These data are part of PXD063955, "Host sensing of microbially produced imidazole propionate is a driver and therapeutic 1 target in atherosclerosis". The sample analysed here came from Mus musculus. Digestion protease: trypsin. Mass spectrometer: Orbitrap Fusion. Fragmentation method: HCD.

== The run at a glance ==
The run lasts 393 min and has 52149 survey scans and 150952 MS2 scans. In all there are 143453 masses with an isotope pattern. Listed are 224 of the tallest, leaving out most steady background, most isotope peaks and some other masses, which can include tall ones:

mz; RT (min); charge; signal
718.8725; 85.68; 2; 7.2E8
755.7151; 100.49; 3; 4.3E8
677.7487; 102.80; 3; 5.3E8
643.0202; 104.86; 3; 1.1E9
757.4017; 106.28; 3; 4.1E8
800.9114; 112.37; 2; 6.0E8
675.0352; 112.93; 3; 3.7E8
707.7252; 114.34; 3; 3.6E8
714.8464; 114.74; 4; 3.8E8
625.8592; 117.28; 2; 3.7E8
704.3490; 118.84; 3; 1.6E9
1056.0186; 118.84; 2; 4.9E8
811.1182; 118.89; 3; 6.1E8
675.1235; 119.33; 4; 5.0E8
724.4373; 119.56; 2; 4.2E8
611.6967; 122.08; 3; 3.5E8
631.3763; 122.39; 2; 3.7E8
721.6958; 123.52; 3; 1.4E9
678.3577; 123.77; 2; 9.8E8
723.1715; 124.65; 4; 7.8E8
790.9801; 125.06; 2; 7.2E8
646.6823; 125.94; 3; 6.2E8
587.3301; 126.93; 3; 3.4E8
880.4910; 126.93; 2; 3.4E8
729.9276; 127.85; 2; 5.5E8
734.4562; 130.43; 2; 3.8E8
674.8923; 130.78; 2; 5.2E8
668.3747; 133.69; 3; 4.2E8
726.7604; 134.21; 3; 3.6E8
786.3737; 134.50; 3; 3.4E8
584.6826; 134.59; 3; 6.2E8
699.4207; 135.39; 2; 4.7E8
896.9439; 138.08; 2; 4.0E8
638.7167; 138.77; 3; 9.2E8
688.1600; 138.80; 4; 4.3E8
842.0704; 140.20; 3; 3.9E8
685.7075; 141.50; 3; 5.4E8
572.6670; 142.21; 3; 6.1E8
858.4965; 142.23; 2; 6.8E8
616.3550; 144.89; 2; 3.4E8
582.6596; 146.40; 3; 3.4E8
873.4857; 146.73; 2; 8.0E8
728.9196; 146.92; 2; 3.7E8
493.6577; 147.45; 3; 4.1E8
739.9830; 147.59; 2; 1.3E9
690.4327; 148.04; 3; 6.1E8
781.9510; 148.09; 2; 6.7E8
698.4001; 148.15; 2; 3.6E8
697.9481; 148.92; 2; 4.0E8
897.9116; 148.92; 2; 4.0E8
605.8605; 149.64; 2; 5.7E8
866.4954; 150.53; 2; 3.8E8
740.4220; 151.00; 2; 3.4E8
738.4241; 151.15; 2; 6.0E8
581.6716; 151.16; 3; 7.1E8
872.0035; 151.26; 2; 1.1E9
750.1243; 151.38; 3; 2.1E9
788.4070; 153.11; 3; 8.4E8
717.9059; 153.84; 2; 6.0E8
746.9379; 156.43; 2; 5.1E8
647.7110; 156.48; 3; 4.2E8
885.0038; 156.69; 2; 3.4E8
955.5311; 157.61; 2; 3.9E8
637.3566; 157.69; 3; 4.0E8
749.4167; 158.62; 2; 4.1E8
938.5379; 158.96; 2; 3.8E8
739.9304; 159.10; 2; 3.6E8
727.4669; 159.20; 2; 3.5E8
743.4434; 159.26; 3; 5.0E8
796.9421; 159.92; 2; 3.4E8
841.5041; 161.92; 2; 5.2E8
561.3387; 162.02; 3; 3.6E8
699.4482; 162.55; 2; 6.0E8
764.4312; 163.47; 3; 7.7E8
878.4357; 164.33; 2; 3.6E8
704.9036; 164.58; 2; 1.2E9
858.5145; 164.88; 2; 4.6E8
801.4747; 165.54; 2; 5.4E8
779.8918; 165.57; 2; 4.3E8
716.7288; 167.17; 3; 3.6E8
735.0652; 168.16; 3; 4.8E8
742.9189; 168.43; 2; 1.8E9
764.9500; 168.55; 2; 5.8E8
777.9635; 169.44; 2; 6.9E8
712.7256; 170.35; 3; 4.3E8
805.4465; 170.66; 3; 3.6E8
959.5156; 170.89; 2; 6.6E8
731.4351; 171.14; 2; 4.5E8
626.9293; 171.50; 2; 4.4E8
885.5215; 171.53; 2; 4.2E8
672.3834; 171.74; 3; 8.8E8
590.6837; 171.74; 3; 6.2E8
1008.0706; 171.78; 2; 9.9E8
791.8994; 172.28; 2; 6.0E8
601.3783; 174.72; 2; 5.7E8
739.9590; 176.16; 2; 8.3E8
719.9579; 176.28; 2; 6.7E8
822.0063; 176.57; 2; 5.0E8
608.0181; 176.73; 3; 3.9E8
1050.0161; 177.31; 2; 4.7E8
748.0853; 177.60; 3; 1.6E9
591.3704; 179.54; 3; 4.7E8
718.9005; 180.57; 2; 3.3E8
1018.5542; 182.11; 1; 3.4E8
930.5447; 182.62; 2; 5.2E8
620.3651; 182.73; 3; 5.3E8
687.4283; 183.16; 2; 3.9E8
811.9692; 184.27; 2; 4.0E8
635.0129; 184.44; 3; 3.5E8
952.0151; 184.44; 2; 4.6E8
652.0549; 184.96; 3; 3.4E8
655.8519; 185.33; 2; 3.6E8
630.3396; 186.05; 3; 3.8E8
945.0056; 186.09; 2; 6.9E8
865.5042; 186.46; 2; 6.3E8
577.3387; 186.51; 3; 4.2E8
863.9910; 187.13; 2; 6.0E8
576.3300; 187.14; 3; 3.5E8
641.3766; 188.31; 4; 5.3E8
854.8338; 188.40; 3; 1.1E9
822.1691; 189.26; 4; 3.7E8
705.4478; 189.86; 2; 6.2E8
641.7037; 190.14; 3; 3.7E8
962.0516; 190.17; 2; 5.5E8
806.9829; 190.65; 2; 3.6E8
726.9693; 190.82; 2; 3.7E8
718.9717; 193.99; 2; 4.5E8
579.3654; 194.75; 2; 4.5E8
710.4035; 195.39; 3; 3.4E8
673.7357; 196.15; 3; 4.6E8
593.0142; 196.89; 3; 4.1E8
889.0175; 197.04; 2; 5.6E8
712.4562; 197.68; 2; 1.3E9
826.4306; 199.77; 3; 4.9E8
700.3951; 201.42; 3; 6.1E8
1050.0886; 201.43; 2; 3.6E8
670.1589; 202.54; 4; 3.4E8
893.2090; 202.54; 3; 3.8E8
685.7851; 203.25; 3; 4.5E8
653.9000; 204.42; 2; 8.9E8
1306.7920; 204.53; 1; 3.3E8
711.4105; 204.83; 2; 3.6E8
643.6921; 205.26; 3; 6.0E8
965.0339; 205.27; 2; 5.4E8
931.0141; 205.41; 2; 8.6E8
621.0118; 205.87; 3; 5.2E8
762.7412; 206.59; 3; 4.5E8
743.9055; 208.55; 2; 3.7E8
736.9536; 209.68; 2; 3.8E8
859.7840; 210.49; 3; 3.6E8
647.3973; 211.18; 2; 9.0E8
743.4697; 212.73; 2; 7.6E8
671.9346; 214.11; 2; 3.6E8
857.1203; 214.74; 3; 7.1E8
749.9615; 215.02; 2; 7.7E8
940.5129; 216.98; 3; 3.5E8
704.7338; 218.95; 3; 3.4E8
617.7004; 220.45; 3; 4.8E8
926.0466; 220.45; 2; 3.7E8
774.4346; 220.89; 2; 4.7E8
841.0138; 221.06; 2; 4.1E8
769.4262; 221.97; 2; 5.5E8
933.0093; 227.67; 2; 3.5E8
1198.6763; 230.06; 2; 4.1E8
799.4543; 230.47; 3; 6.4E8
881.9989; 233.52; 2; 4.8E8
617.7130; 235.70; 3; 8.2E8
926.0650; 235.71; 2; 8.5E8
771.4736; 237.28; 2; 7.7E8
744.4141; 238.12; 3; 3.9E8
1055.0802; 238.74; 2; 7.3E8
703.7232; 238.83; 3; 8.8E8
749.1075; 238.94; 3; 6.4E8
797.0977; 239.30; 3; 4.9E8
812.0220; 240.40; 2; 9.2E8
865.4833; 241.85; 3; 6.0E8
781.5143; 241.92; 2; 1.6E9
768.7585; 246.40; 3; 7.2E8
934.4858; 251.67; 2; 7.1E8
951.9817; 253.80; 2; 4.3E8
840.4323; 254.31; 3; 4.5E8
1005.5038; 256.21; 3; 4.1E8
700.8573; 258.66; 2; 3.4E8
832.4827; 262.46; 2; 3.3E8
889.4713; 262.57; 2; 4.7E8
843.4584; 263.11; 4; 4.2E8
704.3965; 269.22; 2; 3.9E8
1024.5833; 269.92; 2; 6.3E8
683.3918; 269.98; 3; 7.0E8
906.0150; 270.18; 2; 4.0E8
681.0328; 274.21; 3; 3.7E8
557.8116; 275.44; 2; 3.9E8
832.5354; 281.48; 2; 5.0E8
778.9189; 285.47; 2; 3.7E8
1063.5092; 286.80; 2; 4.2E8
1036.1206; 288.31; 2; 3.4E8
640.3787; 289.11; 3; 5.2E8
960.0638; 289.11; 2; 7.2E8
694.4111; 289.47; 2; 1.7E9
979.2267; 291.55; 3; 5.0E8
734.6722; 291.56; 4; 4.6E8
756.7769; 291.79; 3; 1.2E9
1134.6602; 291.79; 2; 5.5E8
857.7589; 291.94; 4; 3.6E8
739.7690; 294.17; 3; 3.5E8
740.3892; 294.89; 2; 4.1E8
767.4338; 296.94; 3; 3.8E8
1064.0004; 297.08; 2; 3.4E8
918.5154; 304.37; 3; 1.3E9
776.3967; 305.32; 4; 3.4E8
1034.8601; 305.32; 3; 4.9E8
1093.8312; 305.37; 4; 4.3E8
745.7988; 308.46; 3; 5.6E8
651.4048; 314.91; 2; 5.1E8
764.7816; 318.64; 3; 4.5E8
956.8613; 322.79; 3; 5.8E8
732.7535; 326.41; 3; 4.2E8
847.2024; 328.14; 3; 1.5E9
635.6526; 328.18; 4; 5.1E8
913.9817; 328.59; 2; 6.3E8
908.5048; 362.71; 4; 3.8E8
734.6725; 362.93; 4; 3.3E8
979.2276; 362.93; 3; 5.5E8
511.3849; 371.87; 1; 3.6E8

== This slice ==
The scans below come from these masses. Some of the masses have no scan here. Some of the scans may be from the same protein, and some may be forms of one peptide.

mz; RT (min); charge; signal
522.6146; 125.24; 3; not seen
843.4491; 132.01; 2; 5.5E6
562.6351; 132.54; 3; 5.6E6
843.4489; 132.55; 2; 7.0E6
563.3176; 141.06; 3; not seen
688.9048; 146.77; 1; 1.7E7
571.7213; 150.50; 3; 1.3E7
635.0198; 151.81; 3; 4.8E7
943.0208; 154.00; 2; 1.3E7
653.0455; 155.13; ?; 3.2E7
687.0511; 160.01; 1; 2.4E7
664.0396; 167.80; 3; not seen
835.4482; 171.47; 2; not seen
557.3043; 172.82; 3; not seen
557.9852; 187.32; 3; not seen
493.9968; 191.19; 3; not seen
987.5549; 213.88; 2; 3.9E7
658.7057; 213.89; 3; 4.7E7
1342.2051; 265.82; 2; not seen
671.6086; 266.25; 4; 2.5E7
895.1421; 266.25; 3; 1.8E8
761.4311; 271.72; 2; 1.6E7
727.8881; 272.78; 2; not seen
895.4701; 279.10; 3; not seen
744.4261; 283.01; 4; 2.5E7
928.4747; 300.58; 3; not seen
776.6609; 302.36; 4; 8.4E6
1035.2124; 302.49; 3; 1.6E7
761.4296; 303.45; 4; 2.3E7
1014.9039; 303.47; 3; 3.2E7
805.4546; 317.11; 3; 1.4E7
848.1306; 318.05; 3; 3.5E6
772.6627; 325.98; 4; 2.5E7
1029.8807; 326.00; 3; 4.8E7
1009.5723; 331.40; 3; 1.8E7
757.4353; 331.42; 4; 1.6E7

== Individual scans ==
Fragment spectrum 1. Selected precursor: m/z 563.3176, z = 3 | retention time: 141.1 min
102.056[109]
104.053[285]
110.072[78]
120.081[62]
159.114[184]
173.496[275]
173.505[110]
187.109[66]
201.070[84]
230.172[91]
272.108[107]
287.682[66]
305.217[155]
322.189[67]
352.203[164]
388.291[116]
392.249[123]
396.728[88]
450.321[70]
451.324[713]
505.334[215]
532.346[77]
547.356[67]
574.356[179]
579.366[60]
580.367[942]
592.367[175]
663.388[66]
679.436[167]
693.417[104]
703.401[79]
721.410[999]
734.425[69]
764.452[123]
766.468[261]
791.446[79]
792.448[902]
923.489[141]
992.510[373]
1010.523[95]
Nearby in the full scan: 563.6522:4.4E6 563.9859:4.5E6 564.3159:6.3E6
Leading candidate: [TMTpro]-GLLGM[Oxidation]C[Carbamidomethyl]VGEK[TMTpro], 85%
Fragment annotation:
m/z 451.324: y1
m/z 580.367: y2
m/z 792.448: b5
m/z 102.056: imm(E)
m/z 104.053: imm(M)
m/z 305.217: whole tag
Looks chimeric with: [TMTpro]-SLSEAMSVEK[TMTpro], charge 3, m/z 563.65; its peaks: b2 505.334, y3 679.436, b4 721.410, y4 766.468, b6 923.489

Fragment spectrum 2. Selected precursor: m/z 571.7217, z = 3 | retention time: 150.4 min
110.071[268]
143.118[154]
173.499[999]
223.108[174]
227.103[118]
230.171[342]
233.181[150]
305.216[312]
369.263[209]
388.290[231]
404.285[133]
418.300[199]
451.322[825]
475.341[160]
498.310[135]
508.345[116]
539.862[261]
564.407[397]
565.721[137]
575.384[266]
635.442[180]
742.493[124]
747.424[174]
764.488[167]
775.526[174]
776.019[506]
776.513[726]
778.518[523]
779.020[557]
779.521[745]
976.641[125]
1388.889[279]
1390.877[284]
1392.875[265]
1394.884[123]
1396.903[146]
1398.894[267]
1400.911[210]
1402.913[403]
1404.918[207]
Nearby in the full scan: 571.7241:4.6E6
Leading candidate: [TMTpro]-K[TMTpro]VLEALK[TMTpro], 99%
Fragment annotation:
m/z 451.322: y1
m/z 564.407: y2
m/z 635.442: y3
m/z 764.488: y4
m/z 976.641: y6
m/z 369.263: b1 2+
m/z 475.341: b3 2+
m/z 539.862: b4 2+
m/z 575.384: b5 2+
m/z 565.721: parent-H2O 3+
m/z 305.216: whole tag

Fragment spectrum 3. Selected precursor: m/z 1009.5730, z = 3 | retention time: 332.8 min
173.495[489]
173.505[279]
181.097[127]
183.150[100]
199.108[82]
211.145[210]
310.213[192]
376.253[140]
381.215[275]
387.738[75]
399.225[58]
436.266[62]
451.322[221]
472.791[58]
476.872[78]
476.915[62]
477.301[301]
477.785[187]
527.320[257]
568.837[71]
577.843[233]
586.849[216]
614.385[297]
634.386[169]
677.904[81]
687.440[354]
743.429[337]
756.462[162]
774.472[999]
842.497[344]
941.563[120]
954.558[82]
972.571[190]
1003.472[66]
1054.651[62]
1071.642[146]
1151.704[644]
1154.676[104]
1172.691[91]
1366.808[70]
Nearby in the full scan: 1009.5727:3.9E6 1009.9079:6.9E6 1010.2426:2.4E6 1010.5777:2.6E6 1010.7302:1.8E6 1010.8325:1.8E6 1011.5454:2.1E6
Leading candidate: [TMTpro]-ATPLSPTVTLSMSADVPLVVEYK[TMTpro], 99%
Fragment annotation:
m/z 451.322: y1
m/z 614.385: y2
m/z 743.429: y3
m/z 842.497: y4
m/z 941.563: y5
m/z 1054.651: y6
m/z 1151.704: y7
m/z 376.253: b1
m/z 477.301: b2
m/z 687.440: b4
m/z 774.472: b5
m/z 972.571: b7
m/z 1071.642: b8
m/z 1172.691: b9
m/z 756.462: b5-H2O
m/z 954.558: b7-H2O
m/z 1154.676: b9-H2O
m/z 181.097: int. TP-H2O
m/z 183.150: int. PL-CO
m/z 199.108: int. TP
m/z 211.145: int. PL
m/z 310.213: int. VPL
m/z 399.225: int. TPLS

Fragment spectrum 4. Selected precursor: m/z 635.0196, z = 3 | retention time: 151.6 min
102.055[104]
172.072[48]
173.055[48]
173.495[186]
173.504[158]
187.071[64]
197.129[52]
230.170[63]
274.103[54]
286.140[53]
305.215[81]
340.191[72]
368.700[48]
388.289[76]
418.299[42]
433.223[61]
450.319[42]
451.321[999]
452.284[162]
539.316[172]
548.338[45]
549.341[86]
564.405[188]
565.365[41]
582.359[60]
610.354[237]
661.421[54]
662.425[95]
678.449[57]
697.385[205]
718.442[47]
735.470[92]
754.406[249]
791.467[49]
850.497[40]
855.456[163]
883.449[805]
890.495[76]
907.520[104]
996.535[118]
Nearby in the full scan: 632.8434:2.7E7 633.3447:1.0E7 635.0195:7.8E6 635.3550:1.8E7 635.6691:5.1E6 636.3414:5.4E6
Leading candidate: [TMTpro]-FSASGELGN[Deamidated]GNIK[TMTpro], 98%
Fragment annotation:
m/z 451.321: y1
m/z 564.405: y2
m/z 678.449: y3
m/z 735.470: y4
m/z 850.497: y5
m/z 907.520: y6
m/z 452.284: b1
m/z 539.316: b2
m/z 610.354: b3
m/z 697.385: b4
m/z 754.406: b5
m/z 883.449: b6
m/z 996.535: b7
m/z 661.421: y3-NH3
m/z 718.442: y4-NH3
m/z 890.495: y6-NH3
m/z 582.359: a3
m/z 855.456: a6
m/z 172.072: int. GN
m/z 173.055: int. GN[Deamidated]
m/z 187.071: int. GE
m/z 274.103: int. SGE
m/z 286.140: int. LGN[Deamidated]
m/z 102.055: imm(E)
m/z 305.215: whole tag

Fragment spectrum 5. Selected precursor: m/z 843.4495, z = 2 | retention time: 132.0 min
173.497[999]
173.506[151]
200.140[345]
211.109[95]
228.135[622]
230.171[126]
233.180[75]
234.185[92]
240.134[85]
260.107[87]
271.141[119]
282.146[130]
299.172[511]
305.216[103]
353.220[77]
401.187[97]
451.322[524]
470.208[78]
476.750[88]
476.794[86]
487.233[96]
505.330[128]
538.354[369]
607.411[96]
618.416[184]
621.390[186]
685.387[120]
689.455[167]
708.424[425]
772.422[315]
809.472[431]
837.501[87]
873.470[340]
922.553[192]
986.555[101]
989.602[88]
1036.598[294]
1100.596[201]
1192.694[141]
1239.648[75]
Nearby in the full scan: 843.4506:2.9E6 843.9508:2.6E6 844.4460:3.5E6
Leading candidate: NLAMGVNLTSM[Oxidation]SK[TMTpro], 99%
Fragment annotation:
m/z 451.322: y1
m/z 538.354: y2
m/z 685.387: y3
m/z 772.422: y4
m/z 873.470: y5
m/z 986.555: y6
m/z 1100.596: y7
m/z 228.135: b2
m/z 299.172: b3
m/z 487.233: b5
m/z 621.390: y3-CH4SO
m/z 708.424: y4-CH4SO
m/z 809.472: y5-CH4SO
m/z 922.553: y6-CH4SO
m/z 1036.598: y7-CH4SO
m/z 1192.694: y9-CH4SO
m/z 211.109: b2-NH3
m/z 282.146: b3-NH3
m/z 470.208: b5-NH3
m/z 200.140: a2
m/z 260.107: int. AMG
m/z 271.141: int. GVN
m/z 305.216: whole tag

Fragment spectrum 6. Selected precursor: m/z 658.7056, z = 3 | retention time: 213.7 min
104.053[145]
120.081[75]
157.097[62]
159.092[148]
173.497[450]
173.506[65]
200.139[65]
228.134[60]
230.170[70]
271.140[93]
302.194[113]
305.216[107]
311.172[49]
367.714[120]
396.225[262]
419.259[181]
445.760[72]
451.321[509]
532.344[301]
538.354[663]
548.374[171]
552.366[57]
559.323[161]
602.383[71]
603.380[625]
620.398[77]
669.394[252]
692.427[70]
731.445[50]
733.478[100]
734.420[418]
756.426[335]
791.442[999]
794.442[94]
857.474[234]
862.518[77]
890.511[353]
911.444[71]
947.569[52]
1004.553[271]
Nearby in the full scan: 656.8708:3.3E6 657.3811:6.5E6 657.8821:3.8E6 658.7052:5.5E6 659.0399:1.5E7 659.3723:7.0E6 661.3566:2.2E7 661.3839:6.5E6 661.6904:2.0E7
Leading candidate: [TMTpro]-NLAMGVNLTSMSK[TMTpro], 99%
Fragment annotation:
m/z 451.321: y1
m/z 538.354: y2
m/z 669.394: y3
m/z 756.426: y4
m/z 857.474: y5
m/z 419.259: b1
m/z 532.344: b2
m/z 603.380: b3
m/z 734.420: b4
m/z 791.442: b5
m/z 890.511: b6
m/z 1004.553: b7
m/z 862.518: a6
m/z 157.097: int. GV
m/z 200.139: int. NL-CO
m/z 228.134: int. NL
m/z 271.140: int. GVN
m/z 104.053: imm(M)
m/z 305.216: whole tag

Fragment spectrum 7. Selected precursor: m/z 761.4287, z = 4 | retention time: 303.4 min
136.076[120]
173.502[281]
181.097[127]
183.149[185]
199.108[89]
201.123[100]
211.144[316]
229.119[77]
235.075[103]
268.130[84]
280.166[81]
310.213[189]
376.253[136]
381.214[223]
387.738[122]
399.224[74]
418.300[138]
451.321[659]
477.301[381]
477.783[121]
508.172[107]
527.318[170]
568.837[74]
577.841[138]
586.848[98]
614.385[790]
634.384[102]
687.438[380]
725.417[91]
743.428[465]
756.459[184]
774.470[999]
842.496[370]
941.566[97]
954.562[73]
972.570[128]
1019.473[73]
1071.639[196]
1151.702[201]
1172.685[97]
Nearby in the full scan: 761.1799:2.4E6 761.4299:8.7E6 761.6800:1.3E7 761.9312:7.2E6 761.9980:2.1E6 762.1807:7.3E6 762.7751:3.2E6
Compared with scan 3, this peptide measures about 15.99 Da heavier. Recurring here: scan 3's b8, b9, y1, y2, y3, y4, y5 and y7.
Leading candidate: [TMTpro]-ATPLSPTVTLSM[Oxidation]SADVPLVVEYK[TMTpro], 99%
Fragment annotation:
m/z 451.321: y1
m/z 614.385: y2
m/z 743.428: y3
m/z 842.496: y4
m/z 941.566: y5
m/z 1151.702: y7
m/z 376.253: b1
m/z 477.301: b2
m/z 687.438: b4
m/z 774.470: b5
m/z 972.570: b7
m/z 1071.639: b8
m/z 1172.685: b9
m/z 725.417: y3-H2O
m/z 756.459: b5-H2O
m/z 954.562: b7-H2O
m/z 181.097: int. TP-H2O
m/z 183.149: int. PL-CO
m/z 199.108: int. TP
m/z 201.123: int. LS
m/z 211.144: int. PL
m/z 229.119: int. VE
m/z 235.075: int. SM[Oxidation]
m/z 310.213: int. VPL
m/z 399.224: int. TPLS
m/z 136.076: imm(Y)

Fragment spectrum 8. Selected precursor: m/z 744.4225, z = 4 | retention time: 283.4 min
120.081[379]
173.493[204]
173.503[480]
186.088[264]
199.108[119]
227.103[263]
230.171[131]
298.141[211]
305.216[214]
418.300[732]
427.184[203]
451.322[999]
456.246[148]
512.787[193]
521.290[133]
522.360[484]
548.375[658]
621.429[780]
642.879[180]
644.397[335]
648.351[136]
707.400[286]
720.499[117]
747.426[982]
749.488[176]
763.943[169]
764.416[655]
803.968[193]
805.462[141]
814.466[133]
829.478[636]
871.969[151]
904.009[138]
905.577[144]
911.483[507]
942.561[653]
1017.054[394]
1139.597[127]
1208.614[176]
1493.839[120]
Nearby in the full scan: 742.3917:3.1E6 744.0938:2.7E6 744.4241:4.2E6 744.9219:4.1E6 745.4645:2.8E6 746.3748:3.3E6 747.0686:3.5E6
Leading candidate: [TMTpro]-K[TMTpro]FLDGDELTLADC[Carbamidomethyl]NLLPK[TMTpro], 90%
Fragment annotation:
m/z 451.322: y1
m/z 548.375: y2
m/z 642.879: b6 2+
m/z 707.400: b7 2+
m/z 763.943: b8 2+
m/z 814.466: b9 2+
m/z 805.462: b9-H2O 2+
m/z 120.081: imm(F)
m/z 305.216: whole tag

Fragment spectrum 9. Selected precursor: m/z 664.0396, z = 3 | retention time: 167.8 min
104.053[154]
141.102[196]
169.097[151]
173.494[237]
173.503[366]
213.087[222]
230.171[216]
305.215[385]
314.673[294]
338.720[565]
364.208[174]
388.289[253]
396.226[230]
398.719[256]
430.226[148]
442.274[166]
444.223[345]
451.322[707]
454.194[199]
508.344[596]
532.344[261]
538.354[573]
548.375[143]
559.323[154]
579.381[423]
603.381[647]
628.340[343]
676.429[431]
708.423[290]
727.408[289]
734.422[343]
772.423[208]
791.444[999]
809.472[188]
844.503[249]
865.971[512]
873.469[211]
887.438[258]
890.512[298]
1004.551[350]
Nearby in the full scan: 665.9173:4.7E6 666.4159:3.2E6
Against scan 5, this peptide measures about 304.21 Da heavier. The peaks in common include scan 5's y1, y2, y4 and y5. Moved by the same mass: scan 5's b2 to 532.344, b3 to 603.381, b5 to 791.444.
Leading candidate: [TMTpro]-NLAMGVNLTSM[Oxidation]SK[TMTpro], 99%
Fragment annotation:
m/z 451.322: y1
m/z 538.354: y2
m/z 772.423: y4
m/z 873.469: y5
m/z 532.344: b2
m/z 603.381: b3
m/z 734.422: b4
m/z 791.444: b5
m/z 890.512: b6
m/z 1004.551: b7
m/z 708.423: y4-CH4SO
m/z 809.472: y5-CH4SO
m/z 104.053: imm(M)
m/z 305.215: whole tag

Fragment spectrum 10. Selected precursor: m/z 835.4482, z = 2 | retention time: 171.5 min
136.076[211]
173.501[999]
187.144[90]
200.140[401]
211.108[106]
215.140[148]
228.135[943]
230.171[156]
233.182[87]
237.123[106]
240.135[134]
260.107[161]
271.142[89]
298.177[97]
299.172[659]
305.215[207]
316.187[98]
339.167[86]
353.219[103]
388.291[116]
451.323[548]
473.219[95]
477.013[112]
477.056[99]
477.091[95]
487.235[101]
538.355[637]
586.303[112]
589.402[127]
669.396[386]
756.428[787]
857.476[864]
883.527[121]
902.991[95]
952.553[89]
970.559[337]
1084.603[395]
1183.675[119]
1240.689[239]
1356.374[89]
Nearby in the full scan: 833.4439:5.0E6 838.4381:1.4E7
Against scan 6, the neutral mass is about 304.21 Da lighter. Shared peaks include scan 6's y1, y2, y3, y4 and y5. Moved by the same mass: scan 6's b2 to 228.135, b3 to 299.172, b5 to 487.235, b6 to 586.303.
Leading candidate: NLAMGVNLTSMSK[TMTpro], 99%
Fragment annotation:
m/z 451.323: y1
m/z 538.355: y2
m/z 669.396: y3
m/z 756.428: y4
m/z 857.476: y5
m/z 970.559: y6
m/z 1084.603: y7
m/z 1183.675: y8
m/z 1240.689: y9
m/z 228.135: b2
m/z 299.172: b3
m/z 487.235: b5
m/z 586.303: b6
m/z 952.553: y6-H2O
m/z 211.108: b2-NH3
m/z 200.140: a2
m/z 187.144: int. LT-CO
m/z 215.140: int. LT
m/z 260.107: int. AMG
m/z 271.142: int. GVN
m/z 305.215: whole tag

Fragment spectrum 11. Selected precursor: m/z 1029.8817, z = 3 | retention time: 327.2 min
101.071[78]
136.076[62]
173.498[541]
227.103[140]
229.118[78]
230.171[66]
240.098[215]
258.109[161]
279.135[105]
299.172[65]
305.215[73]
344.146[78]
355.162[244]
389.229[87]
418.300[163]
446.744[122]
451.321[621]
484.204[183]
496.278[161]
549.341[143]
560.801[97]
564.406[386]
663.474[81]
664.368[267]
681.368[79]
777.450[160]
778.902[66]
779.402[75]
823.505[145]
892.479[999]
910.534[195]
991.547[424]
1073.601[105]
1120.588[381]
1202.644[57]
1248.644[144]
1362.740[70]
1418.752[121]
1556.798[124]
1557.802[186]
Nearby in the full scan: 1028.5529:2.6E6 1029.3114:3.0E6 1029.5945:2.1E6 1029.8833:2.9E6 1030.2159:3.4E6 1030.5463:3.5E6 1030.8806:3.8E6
Leading candidate: [TMTpro]-LMDLDVEQLGIPEQEYSC[Carbamidomethyl]VIK[TMTpro], 99%
Fragment annotation:
m/z 451.321: y1
m/z 564.406: y2
m/z 663.474: y3
m/z 823.505: y4
m/z 910.534: y5
m/z 1073.601: y6
m/z 1202.644: y7
m/z 1556.798: y10
m/z 778.902: y10 2+
m/z 418.300: b1
m/z 549.341: b2
m/z 664.368: b3
m/z 777.450: b4
m/z 892.479: b5
m/z 991.547: b6
m/z 1120.588: b7
m/z 1248.644: b8
m/z 1418.752: b10
m/z 227.103: int. PE
m/z 229.118: int. DL
m/z 240.098: int. EQ-H2O
m/z 258.109: int. EQ
m/z 299.172: int. QLG
m/z 344.146: int. DLD
m/z 355.162: int. PEQ
m/z 484.204: int. PEQE
m/z 101.071: imm(Q)
m/z 136.076: imm(Y)
m/z 305.215: whole tag
m/z 779.402: y10 2+ M+1
m/z 1557.802: y10 M+1

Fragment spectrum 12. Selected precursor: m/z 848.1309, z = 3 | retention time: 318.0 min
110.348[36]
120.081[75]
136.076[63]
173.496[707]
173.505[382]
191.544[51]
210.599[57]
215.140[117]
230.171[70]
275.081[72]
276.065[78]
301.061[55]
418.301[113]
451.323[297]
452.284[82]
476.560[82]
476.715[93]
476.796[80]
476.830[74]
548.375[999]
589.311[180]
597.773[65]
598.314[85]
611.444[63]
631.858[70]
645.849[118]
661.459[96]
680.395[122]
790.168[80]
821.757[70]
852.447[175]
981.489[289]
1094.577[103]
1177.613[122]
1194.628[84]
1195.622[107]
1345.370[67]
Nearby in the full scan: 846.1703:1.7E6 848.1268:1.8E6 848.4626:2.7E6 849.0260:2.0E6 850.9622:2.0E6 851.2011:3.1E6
Leading candidate: [TMTpro]-FLDGDELTLADC[Carbamidomethyl]NLLPK[TMTpro], 99%
Fragment annotation:
m/z 451.323: y1
m/z 548.375: y2
m/z 661.459: y3
m/z 452.284: b1
m/z 680.395: b3
m/z 852.447: b5
m/z 981.489: b6
m/z 1094.577: b7
m/z 1195.622: b8
m/z 1177.613: b8-H2O
m/z 215.140: int. LT
m/z 275.081: int. C[Carbamidomethyl]N
m/z 276.065: int. DC[Carbamidomethyl]
m/z 120.081: imm(F)

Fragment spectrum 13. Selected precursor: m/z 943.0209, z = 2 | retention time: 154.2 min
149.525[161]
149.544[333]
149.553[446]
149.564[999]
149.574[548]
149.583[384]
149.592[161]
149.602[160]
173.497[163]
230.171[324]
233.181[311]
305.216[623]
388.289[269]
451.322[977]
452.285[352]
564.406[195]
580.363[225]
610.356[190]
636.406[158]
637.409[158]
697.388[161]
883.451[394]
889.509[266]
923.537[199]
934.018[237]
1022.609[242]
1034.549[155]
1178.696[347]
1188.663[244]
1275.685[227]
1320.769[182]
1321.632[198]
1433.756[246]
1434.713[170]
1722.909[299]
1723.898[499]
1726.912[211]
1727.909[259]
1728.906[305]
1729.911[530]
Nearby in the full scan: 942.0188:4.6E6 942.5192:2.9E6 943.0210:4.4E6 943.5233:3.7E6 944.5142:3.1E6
Leading candidate: [TMTpro]-FSASGELGN[Ammonia-loss]GNIK[TMTpro], 35%; alternatively [TMTpro]-FSASGELGNGN[Ammonia-loss]IK[TMTpro], 35%
Positional isomers that this scan does not fully resolve.
Fragment annotation, taking the likeliest candidate:
m/z 451.322: y1
m/z 564.406: y2
m/z 889.509: y6
m/z 1188.663: y9
m/z 1275.685: y10
m/z 1433.756: y12
m/z 452.285: b1
m/z 610.356: b3
m/z 697.388: b4
m/z 883.451: b6
m/z 1321.632: b11
m/z 1434.713: b12
m/z 934.018: parent-H2O 2+
m/z 305.216: whole tag

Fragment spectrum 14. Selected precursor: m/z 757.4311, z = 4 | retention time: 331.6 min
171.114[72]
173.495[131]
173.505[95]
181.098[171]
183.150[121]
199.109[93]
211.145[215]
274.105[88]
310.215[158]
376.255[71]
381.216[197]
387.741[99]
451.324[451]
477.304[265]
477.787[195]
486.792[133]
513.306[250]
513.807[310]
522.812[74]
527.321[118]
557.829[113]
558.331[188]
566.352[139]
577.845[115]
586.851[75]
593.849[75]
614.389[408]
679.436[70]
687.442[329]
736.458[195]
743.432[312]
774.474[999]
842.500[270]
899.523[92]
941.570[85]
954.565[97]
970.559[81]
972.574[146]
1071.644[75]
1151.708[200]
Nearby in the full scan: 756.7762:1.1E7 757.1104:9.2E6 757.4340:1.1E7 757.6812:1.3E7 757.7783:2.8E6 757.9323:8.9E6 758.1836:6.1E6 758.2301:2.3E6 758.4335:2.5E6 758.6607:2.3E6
Same neutral mass as scan 3, at another charge. Recurring here: scan 3's b7, b8, y1, y2, y3, y4, y5 and y7.
Leading candidate: [TMTpro]-ATPLSPTVTLSMSADVPLVVEYK[TMTpro], 99%
Fragment annotation:
m/z 451.324: y1
m/z 614.389: y2
m/z 743.432: y3
m/z 842.500: y4
m/z 941.570: y5
m/z 1151.708: y7
m/z 376.255: b1
m/z 477.304: b2
m/z 687.442: b4
m/z 774.474: b5
m/z 972.574: b7
m/z 1071.644: b8
m/z 954.565: b7-H2O
m/z 171.114: int. TP-CO
m/z 181.098: int. TP-H2O
m/z 183.150: int. PL-CO
m/z 199.109: int. TP
m/z 211.145: int. PL
m/z 274.105: int. SAD
m/z 310.215: int. VPL

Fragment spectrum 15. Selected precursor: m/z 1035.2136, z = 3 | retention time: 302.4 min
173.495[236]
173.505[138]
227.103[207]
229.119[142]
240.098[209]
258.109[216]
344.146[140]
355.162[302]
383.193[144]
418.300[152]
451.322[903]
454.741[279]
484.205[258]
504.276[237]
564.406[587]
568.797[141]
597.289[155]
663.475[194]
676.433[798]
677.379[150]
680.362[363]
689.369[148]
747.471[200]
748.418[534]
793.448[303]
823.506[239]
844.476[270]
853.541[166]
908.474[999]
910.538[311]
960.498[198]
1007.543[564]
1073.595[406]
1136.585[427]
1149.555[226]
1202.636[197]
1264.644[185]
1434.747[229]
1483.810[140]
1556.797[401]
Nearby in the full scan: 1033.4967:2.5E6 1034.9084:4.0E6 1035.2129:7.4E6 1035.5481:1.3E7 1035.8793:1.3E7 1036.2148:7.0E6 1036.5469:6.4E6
Compared with scan 11, the neutral mass is about 16.00 Da heavier. Shared peaks include that scan's y1, y2, y3, y4, y5, y6, y7 and y10. Shifted by that mass: that scan's b3 to 680.362, b4 to 793.448, b5 to 908.474, b6 to 1007.543, b7 to 1136.585.
Leading candidate: [TMTpro]-LM[Oxidation]DLDVEQLGIPEQEYSC[Carbamidomethyl]VIK[TMTpro], 99%
Fragment annotation:
m/z 451.322: y1
m/z 564.406: y2
m/z 663.475: y3
m/z 823.506: y4
m/z 910.538: y5
m/z 1073.595: y6
m/z 1202.636: y7
m/z 1556.797: y10
m/z 418.300: b1
m/z 680.362: b3
m/z 793.448: b4
m/z 908.474: b5
m/z 1007.543: b6
m/z 1136.585: b7
m/z 1264.644: b8
m/z 1434.747: b10
m/z 844.476: b5-CH4SO
m/z 227.103: int. PE
m/z 229.119: int. DL
m/z 240.098: int. EQ-H2O
m/z 258.109: int. EQ
m/z 344.146: int. DLD
m/z 355.162: int. PEQ
m/z 484.205: int. PEQE

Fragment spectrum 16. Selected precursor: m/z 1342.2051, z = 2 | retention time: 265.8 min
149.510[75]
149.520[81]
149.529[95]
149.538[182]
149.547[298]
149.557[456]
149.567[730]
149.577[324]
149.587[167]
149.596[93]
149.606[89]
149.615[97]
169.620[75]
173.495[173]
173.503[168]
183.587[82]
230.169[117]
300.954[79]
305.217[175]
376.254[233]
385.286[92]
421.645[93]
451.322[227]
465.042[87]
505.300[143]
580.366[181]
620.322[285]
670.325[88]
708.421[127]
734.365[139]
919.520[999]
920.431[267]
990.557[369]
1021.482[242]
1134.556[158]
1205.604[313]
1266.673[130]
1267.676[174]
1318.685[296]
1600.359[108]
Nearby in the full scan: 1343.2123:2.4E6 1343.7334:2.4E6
Leading candidate: [TMTpro]-AEDNADTLALVFEAPNQEK[TMTpro], 99%
Fragment annotation:
m/z 451.322: y1
m/z 580.366: y2
m/z 708.421: y3
m/z 919.520: y5
m/z 990.557: y6
m/z 1266.673: y8
m/z 376.254: b1
m/z 505.300: b2
m/z 620.322: b3
m/z 734.365: b4
m/z 920.431: b6
m/z 1021.482: b7
m/z 1134.556: b8
m/z 1205.604: b9
m/z 1318.685: b10
m/z 305.217: whole tag
m/z 1267.676: y8 M+1

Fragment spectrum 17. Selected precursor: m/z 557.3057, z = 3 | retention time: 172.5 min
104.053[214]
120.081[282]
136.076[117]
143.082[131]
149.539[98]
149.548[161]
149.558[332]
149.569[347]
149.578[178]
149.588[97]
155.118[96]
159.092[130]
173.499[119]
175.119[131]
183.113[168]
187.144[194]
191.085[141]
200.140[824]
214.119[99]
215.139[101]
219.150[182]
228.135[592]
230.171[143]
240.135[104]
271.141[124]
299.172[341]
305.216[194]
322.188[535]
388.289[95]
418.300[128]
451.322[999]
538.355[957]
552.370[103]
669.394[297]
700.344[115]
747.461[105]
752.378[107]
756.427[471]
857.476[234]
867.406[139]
The same neutral mass as scan 10, in a different charge state. The peaks in common include scan 10's b2, b3, y1, y2, y3, y4 and y5.
Leading candidate: NLAMGVNLTSMSK[TMTpro], 99%
Fragment annotation:
m/z 451.322: y1
m/z 538.355: y2
m/z 669.394: y3
m/z 756.427: y4
m/z 857.476: y5
m/z 228.135: b2
m/z 299.172: b3
m/z 700.344: b7
m/z 200.140: a2
m/z 187.144: int. LT-CO
m/z 214.119: int. VN
m/z 215.139: int. LT
m/z 271.141: int. GVN
m/z 104.053: imm(M)
m/z 305.216: whole tag

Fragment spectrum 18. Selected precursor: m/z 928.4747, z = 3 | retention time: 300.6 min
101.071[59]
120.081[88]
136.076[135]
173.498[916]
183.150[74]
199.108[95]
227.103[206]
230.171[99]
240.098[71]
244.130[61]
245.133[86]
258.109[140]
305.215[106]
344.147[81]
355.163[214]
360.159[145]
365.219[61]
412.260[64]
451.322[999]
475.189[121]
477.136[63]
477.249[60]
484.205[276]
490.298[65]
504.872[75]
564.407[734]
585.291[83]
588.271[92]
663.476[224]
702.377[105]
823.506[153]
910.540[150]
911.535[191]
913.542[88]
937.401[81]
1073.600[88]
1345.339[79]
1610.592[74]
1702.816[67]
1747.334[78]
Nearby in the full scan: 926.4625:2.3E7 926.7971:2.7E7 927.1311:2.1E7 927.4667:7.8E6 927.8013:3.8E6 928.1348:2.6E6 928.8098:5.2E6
Compared with scan 11, this peptide measures about 304.22 Da lighter. Recurring here: that scan's y1, y2, y3, y4, y5 and y6. Shifted by that mass: that scan's b5 to 588.271.
Leading candidate: LMDLDVEQLGIPEQEYSC[Carbamidomethyl]VIK[TMTpro], 90%
Fragment annotation:
m/z 451.322: y1
m/z 564.407: y2
m/z 663.476: y3
m/z 823.506: y4
m/z 412.260: y4 2+
m/z 910.540: y5
m/z 1073.600: y6
m/z 245.133: b2
m/z 360.159: b3
m/z 588.271: b5
m/z 199.108: int. PE-CO
m/z 227.103: int. PE
m/z 240.098: int. EQ-H2O
m/z 258.109: int. EQ
m/z 344.147: int. DLD
m/z 355.163: int. PEQ
m/z 475.189: int. MDLD
m/z 484.205: int. PEQE
m/z 101.071: imm(Q)
m/z 136.076: imm(Y)
m/z 305.215: whole tag

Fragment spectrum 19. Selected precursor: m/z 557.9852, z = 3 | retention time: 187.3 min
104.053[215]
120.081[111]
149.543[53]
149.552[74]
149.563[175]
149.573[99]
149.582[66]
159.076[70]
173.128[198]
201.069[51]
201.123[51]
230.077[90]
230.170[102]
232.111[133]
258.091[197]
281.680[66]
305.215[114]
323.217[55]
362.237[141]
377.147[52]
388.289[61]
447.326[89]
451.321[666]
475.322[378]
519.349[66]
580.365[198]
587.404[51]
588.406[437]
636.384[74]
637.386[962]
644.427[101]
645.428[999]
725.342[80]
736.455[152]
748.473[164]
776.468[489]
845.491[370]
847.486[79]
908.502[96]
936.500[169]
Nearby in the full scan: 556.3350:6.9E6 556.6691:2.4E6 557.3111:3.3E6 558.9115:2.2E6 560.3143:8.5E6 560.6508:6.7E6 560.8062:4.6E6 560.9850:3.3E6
Compared with scan 1, this peptide measures about 16.00 Da lighter. Shared peaks include scan 1's y1 and y2. Moved by the same mass: that scan's b5 to 776.468.
Leading candidate: [TMTpro]-GLLGMC[Carbamidomethyl]VGEK[TMTpro], 99%
Fragment annotation:
m/z 451.321: y1
m/z 580.365: y2
m/z 637.386: y3
m/z 736.455: y4
m/z 362.237: b1
m/z 475.322: b2
m/z 588.406: b3
m/z 645.428: b4
m/z 776.468: b5
m/z 936.500: b6
m/z 281.680: y2-H2O 2+
m/z 447.326: a2
m/z 748.473: a5
m/z 908.502: a6
m/z 104.053: imm(M)
m/z 305.215: whole tag

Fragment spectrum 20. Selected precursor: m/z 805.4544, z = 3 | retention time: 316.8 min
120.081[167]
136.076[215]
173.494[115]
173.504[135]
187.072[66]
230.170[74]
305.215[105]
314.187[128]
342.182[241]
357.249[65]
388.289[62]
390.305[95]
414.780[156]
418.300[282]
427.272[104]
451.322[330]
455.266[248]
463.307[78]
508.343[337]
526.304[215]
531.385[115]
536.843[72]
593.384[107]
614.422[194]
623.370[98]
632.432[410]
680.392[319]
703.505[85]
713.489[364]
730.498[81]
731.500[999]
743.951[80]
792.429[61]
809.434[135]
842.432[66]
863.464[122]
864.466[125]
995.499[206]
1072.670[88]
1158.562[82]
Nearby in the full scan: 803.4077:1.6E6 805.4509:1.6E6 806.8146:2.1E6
Leading candidate: [TMTpro]-IITVPPFLAYGEEGDGK[TMTpro], 99%
Fragment annotation:
m/z 451.322: y1
m/z 508.343: y2
m/z 623.370: y3
m/z 680.392: y4
m/z 809.434: y5
m/z 995.499: y7
m/z 1158.562: y8
m/z 842.432: y13 2+
m/z 418.300: b1
m/z 531.385: b2
m/z 632.432: b3
m/z 731.500: b4
m/z 1072.670: b7
m/z 614.422: b3-H2O
m/z 713.489: b4-H2O
m/z 390.305: a1
m/z 703.505: a4
m/z 187.072: int. GE
m/z 342.182: int. PPF
m/z 455.266: int. PPFL
m/z 526.304: int. PPFLA
m/z 120.081: imm(F)
m/z 136.076: imm(Y)
m/z 305.215: whole tag

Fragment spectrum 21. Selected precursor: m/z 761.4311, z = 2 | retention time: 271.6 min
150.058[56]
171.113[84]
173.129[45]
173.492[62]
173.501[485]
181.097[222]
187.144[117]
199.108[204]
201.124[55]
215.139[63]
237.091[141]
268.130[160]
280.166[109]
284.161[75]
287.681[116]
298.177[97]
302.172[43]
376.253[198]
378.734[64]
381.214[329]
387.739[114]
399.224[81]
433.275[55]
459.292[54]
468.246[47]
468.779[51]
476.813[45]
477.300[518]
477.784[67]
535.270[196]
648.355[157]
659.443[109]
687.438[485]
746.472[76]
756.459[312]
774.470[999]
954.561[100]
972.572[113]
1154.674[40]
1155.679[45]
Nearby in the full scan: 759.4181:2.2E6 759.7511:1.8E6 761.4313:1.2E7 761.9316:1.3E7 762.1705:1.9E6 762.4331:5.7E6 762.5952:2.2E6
Compared with scan 14, the neutral mass is about 1504.85 Da lighter. Recurring here: scan 14's b1, b2, b4, b5 and b7.
Leading candidate: [TMTpro]-ATPLSPTVTLSM, 99%
Fragment annotation:
m/z 150.058: y1
m/z 237.091: y2
m/z 376.253: b1
m/z 477.300: b2
m/z 687.438: b4
m/z 774.470: b5
m/z 972.572: b7
m/z 459.292: b2-H2O
m/z 756.459: b5-H2O
m/z 954.561: b7-H2O
m/z 1154.674: b9-H2O
m/z 659.443: a4
m/z 746.472: a5
m/z 171.113: int. TP-CO
m/z 173.129: int. LS-CO
m/z 181.097: int. TP-H2O
m/z 187.144: int. TL-CO
m/z 199.108: int. TP
m/z 201.124: int. LS
m/z 215.139: int. TL
m/z 280.166: int. PLS-H2O
m/z 284.161: int. TVT-H2O
m/z 298.177: int. PLS
m/z 302.172: int. TVT
m/z 399.224: int. TPLS
m/z 1155.679: b9-H2O M+1

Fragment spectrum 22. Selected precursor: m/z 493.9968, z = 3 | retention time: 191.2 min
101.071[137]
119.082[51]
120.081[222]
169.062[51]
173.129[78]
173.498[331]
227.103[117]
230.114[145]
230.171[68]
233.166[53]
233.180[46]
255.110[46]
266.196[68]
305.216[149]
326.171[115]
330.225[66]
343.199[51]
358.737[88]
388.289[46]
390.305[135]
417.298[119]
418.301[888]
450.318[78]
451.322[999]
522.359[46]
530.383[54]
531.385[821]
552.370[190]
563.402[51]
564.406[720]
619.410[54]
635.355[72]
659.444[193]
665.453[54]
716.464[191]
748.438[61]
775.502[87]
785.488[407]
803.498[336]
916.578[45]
Leading candidate: [TMTpro]-LIQGSILK[TMTpro], 99%
Fragment annotation:
m/z 451.322: y1
m/z 564.406: y2
m/z 418.301: b1
m/z 531.385: b2
m/z 659.444: b3
m/z 716.464: b4
m/z 803.498: b5
m/z 916.578: b6
m/z 785.488: b5-H2O
m/z 390.305: a1
m/z 775.502: a5
m/z 101.071: imm(Q)
m/z 305.216: whole tag

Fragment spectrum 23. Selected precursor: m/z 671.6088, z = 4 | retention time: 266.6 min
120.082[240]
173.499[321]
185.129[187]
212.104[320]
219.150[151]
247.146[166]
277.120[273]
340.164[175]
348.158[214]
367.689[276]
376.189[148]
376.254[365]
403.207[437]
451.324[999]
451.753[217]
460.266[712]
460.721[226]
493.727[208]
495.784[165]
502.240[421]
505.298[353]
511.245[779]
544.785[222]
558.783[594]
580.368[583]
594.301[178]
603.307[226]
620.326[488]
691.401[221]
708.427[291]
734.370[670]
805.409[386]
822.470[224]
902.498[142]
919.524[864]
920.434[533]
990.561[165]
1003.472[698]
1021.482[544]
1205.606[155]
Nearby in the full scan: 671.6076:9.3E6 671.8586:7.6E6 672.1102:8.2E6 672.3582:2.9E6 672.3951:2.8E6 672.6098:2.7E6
Same neutral mass as scan 16, in a different charge state. Shared peaks include scan 16's b6, b7, b9, y1, y2, y3, y5 and y6.
Leading candidate: [TMTpro]-AEDNADTLALVFEAPNQEK[TMTpro], 99%
Fragment annotation:
m/z 451.324: y1
m/z 580.368: y2
m/z 708.427: y3
m/z 822.470: y4
m/z 919.524: y5
m/z 460.266: y5 2+
m/z 990.561: y6
m/z 495.784: y6 2+
m/z 376.254: b1
m/z 505.298: b2
m/z 620.326: b3
m/z 734.370: b4
m/z 805.409: b5
m/z 920.434: b6
m/z 1021.482: b7
m/z 1205.606: b9
m/z 691.401: y3-NH3
m/z 902.498: y5-NH3
m/z 451.753: y5-NH3 2+
m/z 1003.472: b7-H2O
m/z 185.129: int. LA
m/z 212.104: int. PN
m/z 219.150: int. VF-CO
m/z 247.146: int. VF
m/z 277.120: int. FE
m/z 340.164: int. PNQ
m/z 348.158: int. FEA
m/z 376.189: int. VFE
m/z 120.082: imm(F)

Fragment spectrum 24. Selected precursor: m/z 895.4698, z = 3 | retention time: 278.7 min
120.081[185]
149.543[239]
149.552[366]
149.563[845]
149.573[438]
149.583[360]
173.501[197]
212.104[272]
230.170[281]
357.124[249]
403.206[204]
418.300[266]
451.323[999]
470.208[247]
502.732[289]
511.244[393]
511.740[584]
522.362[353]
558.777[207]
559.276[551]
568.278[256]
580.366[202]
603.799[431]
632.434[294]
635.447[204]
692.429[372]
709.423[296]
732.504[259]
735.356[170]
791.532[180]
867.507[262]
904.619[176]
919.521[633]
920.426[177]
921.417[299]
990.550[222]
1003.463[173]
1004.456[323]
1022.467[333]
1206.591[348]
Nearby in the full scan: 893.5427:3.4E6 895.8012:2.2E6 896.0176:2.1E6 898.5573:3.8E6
Against scan 23, this peptide measures about 0.98 Da heavier. Recurring here: that scan's y1, y2, y5 and y6. Shifted by that mass: scan 23's b4 to 735.356, b6 to 921.417, b7 to 1022.467, b9 to 1206.591.
Leading candidate: [TMTpro]-AEDN[Deamidated]ADTLALVFEAPNQEK[TMTpro], 85%
Fragment annotation:
m/z 451.323: y1
m/z 580.366: y2
m/z 919.521: y5
m/z 990.550: y6
m/z 735.356: b4
m/z 921.417: b6
m/z 1022.467: b7
m/z 1206.591: b9
m/z 1004.456: b7-H2O
m/z 120.081: imm(F)

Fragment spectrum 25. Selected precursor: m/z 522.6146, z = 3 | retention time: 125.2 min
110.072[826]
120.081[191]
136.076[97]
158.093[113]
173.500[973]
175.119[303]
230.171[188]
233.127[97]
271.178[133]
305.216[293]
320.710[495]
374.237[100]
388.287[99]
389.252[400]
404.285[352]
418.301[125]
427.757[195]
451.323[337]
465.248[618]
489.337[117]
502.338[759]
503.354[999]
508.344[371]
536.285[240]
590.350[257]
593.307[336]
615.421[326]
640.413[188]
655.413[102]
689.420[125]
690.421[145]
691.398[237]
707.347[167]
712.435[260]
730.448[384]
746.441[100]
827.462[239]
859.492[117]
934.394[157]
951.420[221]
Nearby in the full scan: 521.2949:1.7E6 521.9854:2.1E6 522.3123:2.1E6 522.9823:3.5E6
Leading candidate: [TMTpro]-C[Carbamidomethyl]AGNEDIITLR, 99%
Fragment annotation:
m/z 175.119: y1
m/z 389.252: y3
m/z 502.338: y4
m/z 615.421: y5
m/z 730.448: y6
m/z 859.492: y7
m/z 465.248: b1
m/z 536.285: b2
m/z 593.307: b3
m/z 707.347: b4
m/z 951.420: b6
m/z 158.093: y1-NH3
m/z 271.178: y2-NH3
m/z 712.435: y6-H2O
m/z 934.394: b6-NH3
m/z 305.216: whole tag

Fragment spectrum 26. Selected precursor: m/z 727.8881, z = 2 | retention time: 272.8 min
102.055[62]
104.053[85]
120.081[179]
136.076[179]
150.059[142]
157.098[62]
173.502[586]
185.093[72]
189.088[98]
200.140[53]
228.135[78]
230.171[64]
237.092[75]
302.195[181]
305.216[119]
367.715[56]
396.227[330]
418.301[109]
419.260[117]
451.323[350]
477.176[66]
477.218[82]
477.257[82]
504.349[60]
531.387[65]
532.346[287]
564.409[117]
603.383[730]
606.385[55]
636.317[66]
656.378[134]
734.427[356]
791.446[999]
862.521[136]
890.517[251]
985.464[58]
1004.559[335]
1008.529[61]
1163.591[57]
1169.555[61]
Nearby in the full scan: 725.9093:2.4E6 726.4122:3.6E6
Compared with scan 6, the neutral mass is about 519.33 Da lighter. Recurring here: scan 6's b1, b2, b3, b4, b5, b6 and b7. Shifted by that mass: scan 6's y3 to 150.059 (y1 here), y4 to 237.092 (y2 here).
Leading candidate: [TMTpro]-NLAMGVNLTSM, 99%
Fragment annotation:
m/z 150.059: y1
m/z 237.092: y2
m/z 419.260: b1
m/z 532.346: b2
m/z 603.383: b3
m/z 734.427: b4
m/z 791.446: b5
m/z 890.517: b6
m/z 1004.559: b7
m/z 504.349: a2
m/z 862.521: a6
m/z 157.098: int. GV
m/z 189.088: int. TS
m/z 200.140: int. NL-CO
m/z 228.135: int. NL
m/z 104.053: imm(M)
m/z 305.216: whole tag

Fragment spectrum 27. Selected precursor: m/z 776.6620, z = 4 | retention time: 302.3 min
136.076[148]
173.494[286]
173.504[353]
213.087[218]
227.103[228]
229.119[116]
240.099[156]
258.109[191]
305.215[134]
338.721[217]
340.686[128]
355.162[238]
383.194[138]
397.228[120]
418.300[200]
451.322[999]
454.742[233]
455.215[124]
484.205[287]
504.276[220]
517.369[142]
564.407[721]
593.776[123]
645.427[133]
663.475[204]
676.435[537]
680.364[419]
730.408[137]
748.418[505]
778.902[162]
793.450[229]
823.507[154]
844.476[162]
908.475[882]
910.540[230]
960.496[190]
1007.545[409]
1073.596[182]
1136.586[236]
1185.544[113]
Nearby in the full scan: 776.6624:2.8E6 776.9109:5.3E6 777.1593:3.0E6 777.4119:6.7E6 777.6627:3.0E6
Same neutral mass as scan 15, in a different charge state and at about the same time. Recurring here: scan 15's b6, b7, y1, y2, y3, y4, y5 and y6.
Leading candidate: [TMTpro]-LM[Oxidation]DLDVEQLGIPEQEYSC[Carbamidomethyl]VIK[TMTpro], 99%
Fragment annotation:
m/z 451.322: y1
m/z 564.407: y2
m/z 663.475: y3
m/z 823.507: y4
m/z 910.540: y5
m/z 1073.596: y6
m/z 778.902: y10 2+
m/z 418.300: b1
m/z 680.364: b3
m/z 793.450: b4
m/z 908.475: b5
m/z 1007.545: b6
m/z 1136.586: b7
m/z 844.476: b5-CH4SO
m/z 227.103: int. PE
m/z 229.119: int. DL
m/z 240.099: int. EQ-H2O
m/z 258.109: int. EQ
m/z 355.162: int. PEQ
m/z 484.205: int. PEQE
m/z 136.076: imm(Y)
m/z 305.215: whole tag

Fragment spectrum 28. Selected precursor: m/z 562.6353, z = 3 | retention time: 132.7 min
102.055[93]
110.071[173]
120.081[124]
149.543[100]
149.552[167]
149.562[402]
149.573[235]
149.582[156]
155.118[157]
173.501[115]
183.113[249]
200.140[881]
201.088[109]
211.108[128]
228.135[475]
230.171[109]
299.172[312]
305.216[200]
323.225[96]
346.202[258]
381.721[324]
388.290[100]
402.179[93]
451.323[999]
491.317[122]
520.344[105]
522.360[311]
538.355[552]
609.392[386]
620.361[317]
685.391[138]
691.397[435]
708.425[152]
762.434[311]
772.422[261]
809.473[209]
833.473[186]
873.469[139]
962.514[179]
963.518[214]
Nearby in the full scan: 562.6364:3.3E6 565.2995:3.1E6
The same neutral mass as scan 5, at another charge. Recurring here: that scan's b2, b3, y1, y2, y3, y4 and y5.
Leading candidate: NLAMGVNLTSM[Oxidation]SK[TMTpro], 99%
Fragment annotation:
m/z 451.323: y1
m/z 538.355: y2
m/z 685.391: y3
m/z 772.422: y4
m/z 873.469: y5
m/z 228.135: b2
m/z 299.172: b3
m/z 520.344: y2-H2O
m/z 708.425: y4-CH4SO
m/z 809.473: y5-CH4SO
m/z 211.108: b2-NH3
m/z 200.140: a2
m/z 402.179: int. MGVN
m/z 305.216: whole tag

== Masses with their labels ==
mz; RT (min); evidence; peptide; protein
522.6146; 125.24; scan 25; [TMTpro]-C[Carbamidomethyl]AGNEDIITLR; Pcna
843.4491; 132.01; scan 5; NLAMGVNLTSM[Oxidation]SK[TMTpro]; Pcna
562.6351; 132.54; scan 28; NLAMGVNLTSM[Oxidation]SK[TMTpro]; Pcna
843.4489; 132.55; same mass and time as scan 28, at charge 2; NLAMGVNLTSM[Oxidation]SK[TMTpro]; Pcna
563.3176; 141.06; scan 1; [TMTpro]-GLLGM[Oxidation]C[Carbamidomethyl]VGEK[TMTpro]; Fkbp9
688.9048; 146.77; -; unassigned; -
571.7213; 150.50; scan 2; [TMTpro]-K[TMTpro]VLEALK[TMTpro]; Pcna (or a close relative)
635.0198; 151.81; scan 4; [TMTpro]-FSASGELGN[Deamidated]GNIK[TMTpro]; Pcna
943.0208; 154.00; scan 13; [TMTpro]-FSASGELGN[Ammonia-loss]GNIK[TMTpro] (only a guess); Pcna, if the peptide is right
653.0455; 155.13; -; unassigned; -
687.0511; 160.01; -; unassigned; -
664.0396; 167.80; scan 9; [TMTpro]-NLAMGVNLTSM[Oxidation]SK[TMTpro]; Pcna
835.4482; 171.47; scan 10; NLAMGVNLTSMSK[TMTpro]; Pcna
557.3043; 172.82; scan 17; NLAMGVNLTSMSK[TMTpro]; Pcna
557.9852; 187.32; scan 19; [TMTpro]-GLLGMC[Carbamidomethyl]VGEK[TMTpro]; Fkbp9
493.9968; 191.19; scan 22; [TMTpro]-LIQGSILK[TMTpro]; Pcna
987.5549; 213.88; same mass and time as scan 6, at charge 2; [TMTpro]-NLAMGVNLTSMSK[TMTpro]; Pcna
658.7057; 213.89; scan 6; [TMTpro]-NLAMGVNLTSMSK[TMTpro]; Pcna
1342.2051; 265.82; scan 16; [TMTpro]-AEDNADTLALVFEAPNQEK[TMTpro]; Pcna
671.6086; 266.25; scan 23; [TMTpro]-AEDNADTLALVFEAPNQEK[TMTpro]; Pcna
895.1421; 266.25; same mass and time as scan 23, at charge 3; [TMTpro]-AEDNADTLALVFEAPNQEK[TMTpro]; Pcna
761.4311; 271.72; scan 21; [TMTpro]-ATPLSPTVTLSM; Pcna
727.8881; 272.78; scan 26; [TMTpro]-NLAMGVNLTSM; Pcna
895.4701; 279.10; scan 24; [TMTpro]-AEDN[Deamidated]ADTLALVFEAPNQEK[TMTpro]; Pcna
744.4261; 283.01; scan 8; [TMTpro]-K[TMTpro]FLDGDELTLADC[Carbamidomethyl]NLLPK[TMTpro]; Clic5 (or a close relative)
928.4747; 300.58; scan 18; LMDLDVEQLGIPEQEYSC[Carbamidomethyl]VIK[TMTpro]; Pcna
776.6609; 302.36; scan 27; [TMTpro]-LM[Oxidation]DLDVEQLGIPEQEYSC[Carbamidomethyl]VIK[TMTpro]; Pcna
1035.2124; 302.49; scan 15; [TMTpro]-LM[Oxidation]DLDVEQLGIPEQEYSC[Carbamidomethyl]VIK[TMTpro]; Pcna
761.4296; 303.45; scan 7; [TMTpro]-ATPLSPTVTLSM[Oxidation]SADVPLVVEYK[TMTpro]; Pcna
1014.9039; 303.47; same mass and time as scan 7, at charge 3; [TMTpro]-ATPLSPTVTLSM[Oxidation]SADVPLVVEYK[TMTpro]; Pcna
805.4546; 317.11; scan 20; [TMTpro]-IITVPPFLAYGEEGDGK[TMTpro]; Fkbp9
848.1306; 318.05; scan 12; [TMTpro]-FLDGDELTLADC[Carbamidomethyl]NLLPK[TMTpro]; Clic5 (or a close relative)
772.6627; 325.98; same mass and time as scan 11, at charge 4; [TMTpro]-LMDLDVEQLGIPEQEYSC[Carbamidomethyl]VIK[TMTpro]; Pcna
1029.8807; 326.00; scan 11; [TMTpro]-LMDLDVEQLGIPEQEYSC[Carbamidomethyl]VIK[TMTpro]; Pcna
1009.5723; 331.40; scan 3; [TMTpro]-ATPLSPTVTLSMSADVPLVVEYK[TMTpro]; Pcna
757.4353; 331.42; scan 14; [TMTpro]-ATPLSPTVTLSMSADVPLVVEYK[TMTpro]; Pcna

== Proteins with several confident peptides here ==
- Scans 1, 19 and 20: 2 peptides of Peptidyl-prolyl cis-trans isomerase FKBP9 (Fkbp9, Q9Z247). These scans cover residues 209-218 and 220-236 of its 570 residues.
- Scans 2, 3, 4, 5, 6, 7, 9, 10, 11, 14, 15, 16, 17, 18, 21, 22, 23, 24, 25, 26, 27 and 28: 10 peptides of Proliferating cell nuclear antigen (Pcna, P17918). These scans cover residues 6-20, 65-77, 81-110, 118-138, 169-181 and 218-240 of its 261 residues. 1 of the peptides could also come from a close relative. Scan 13 may belong here too.
- Scans 8 and 12: 2 peptides of Chloride intracellular channel protein 5 (Clic5, Q8BXK9). These scans cover residues 174-191 of its 251 residues. Each could also come from a close relative.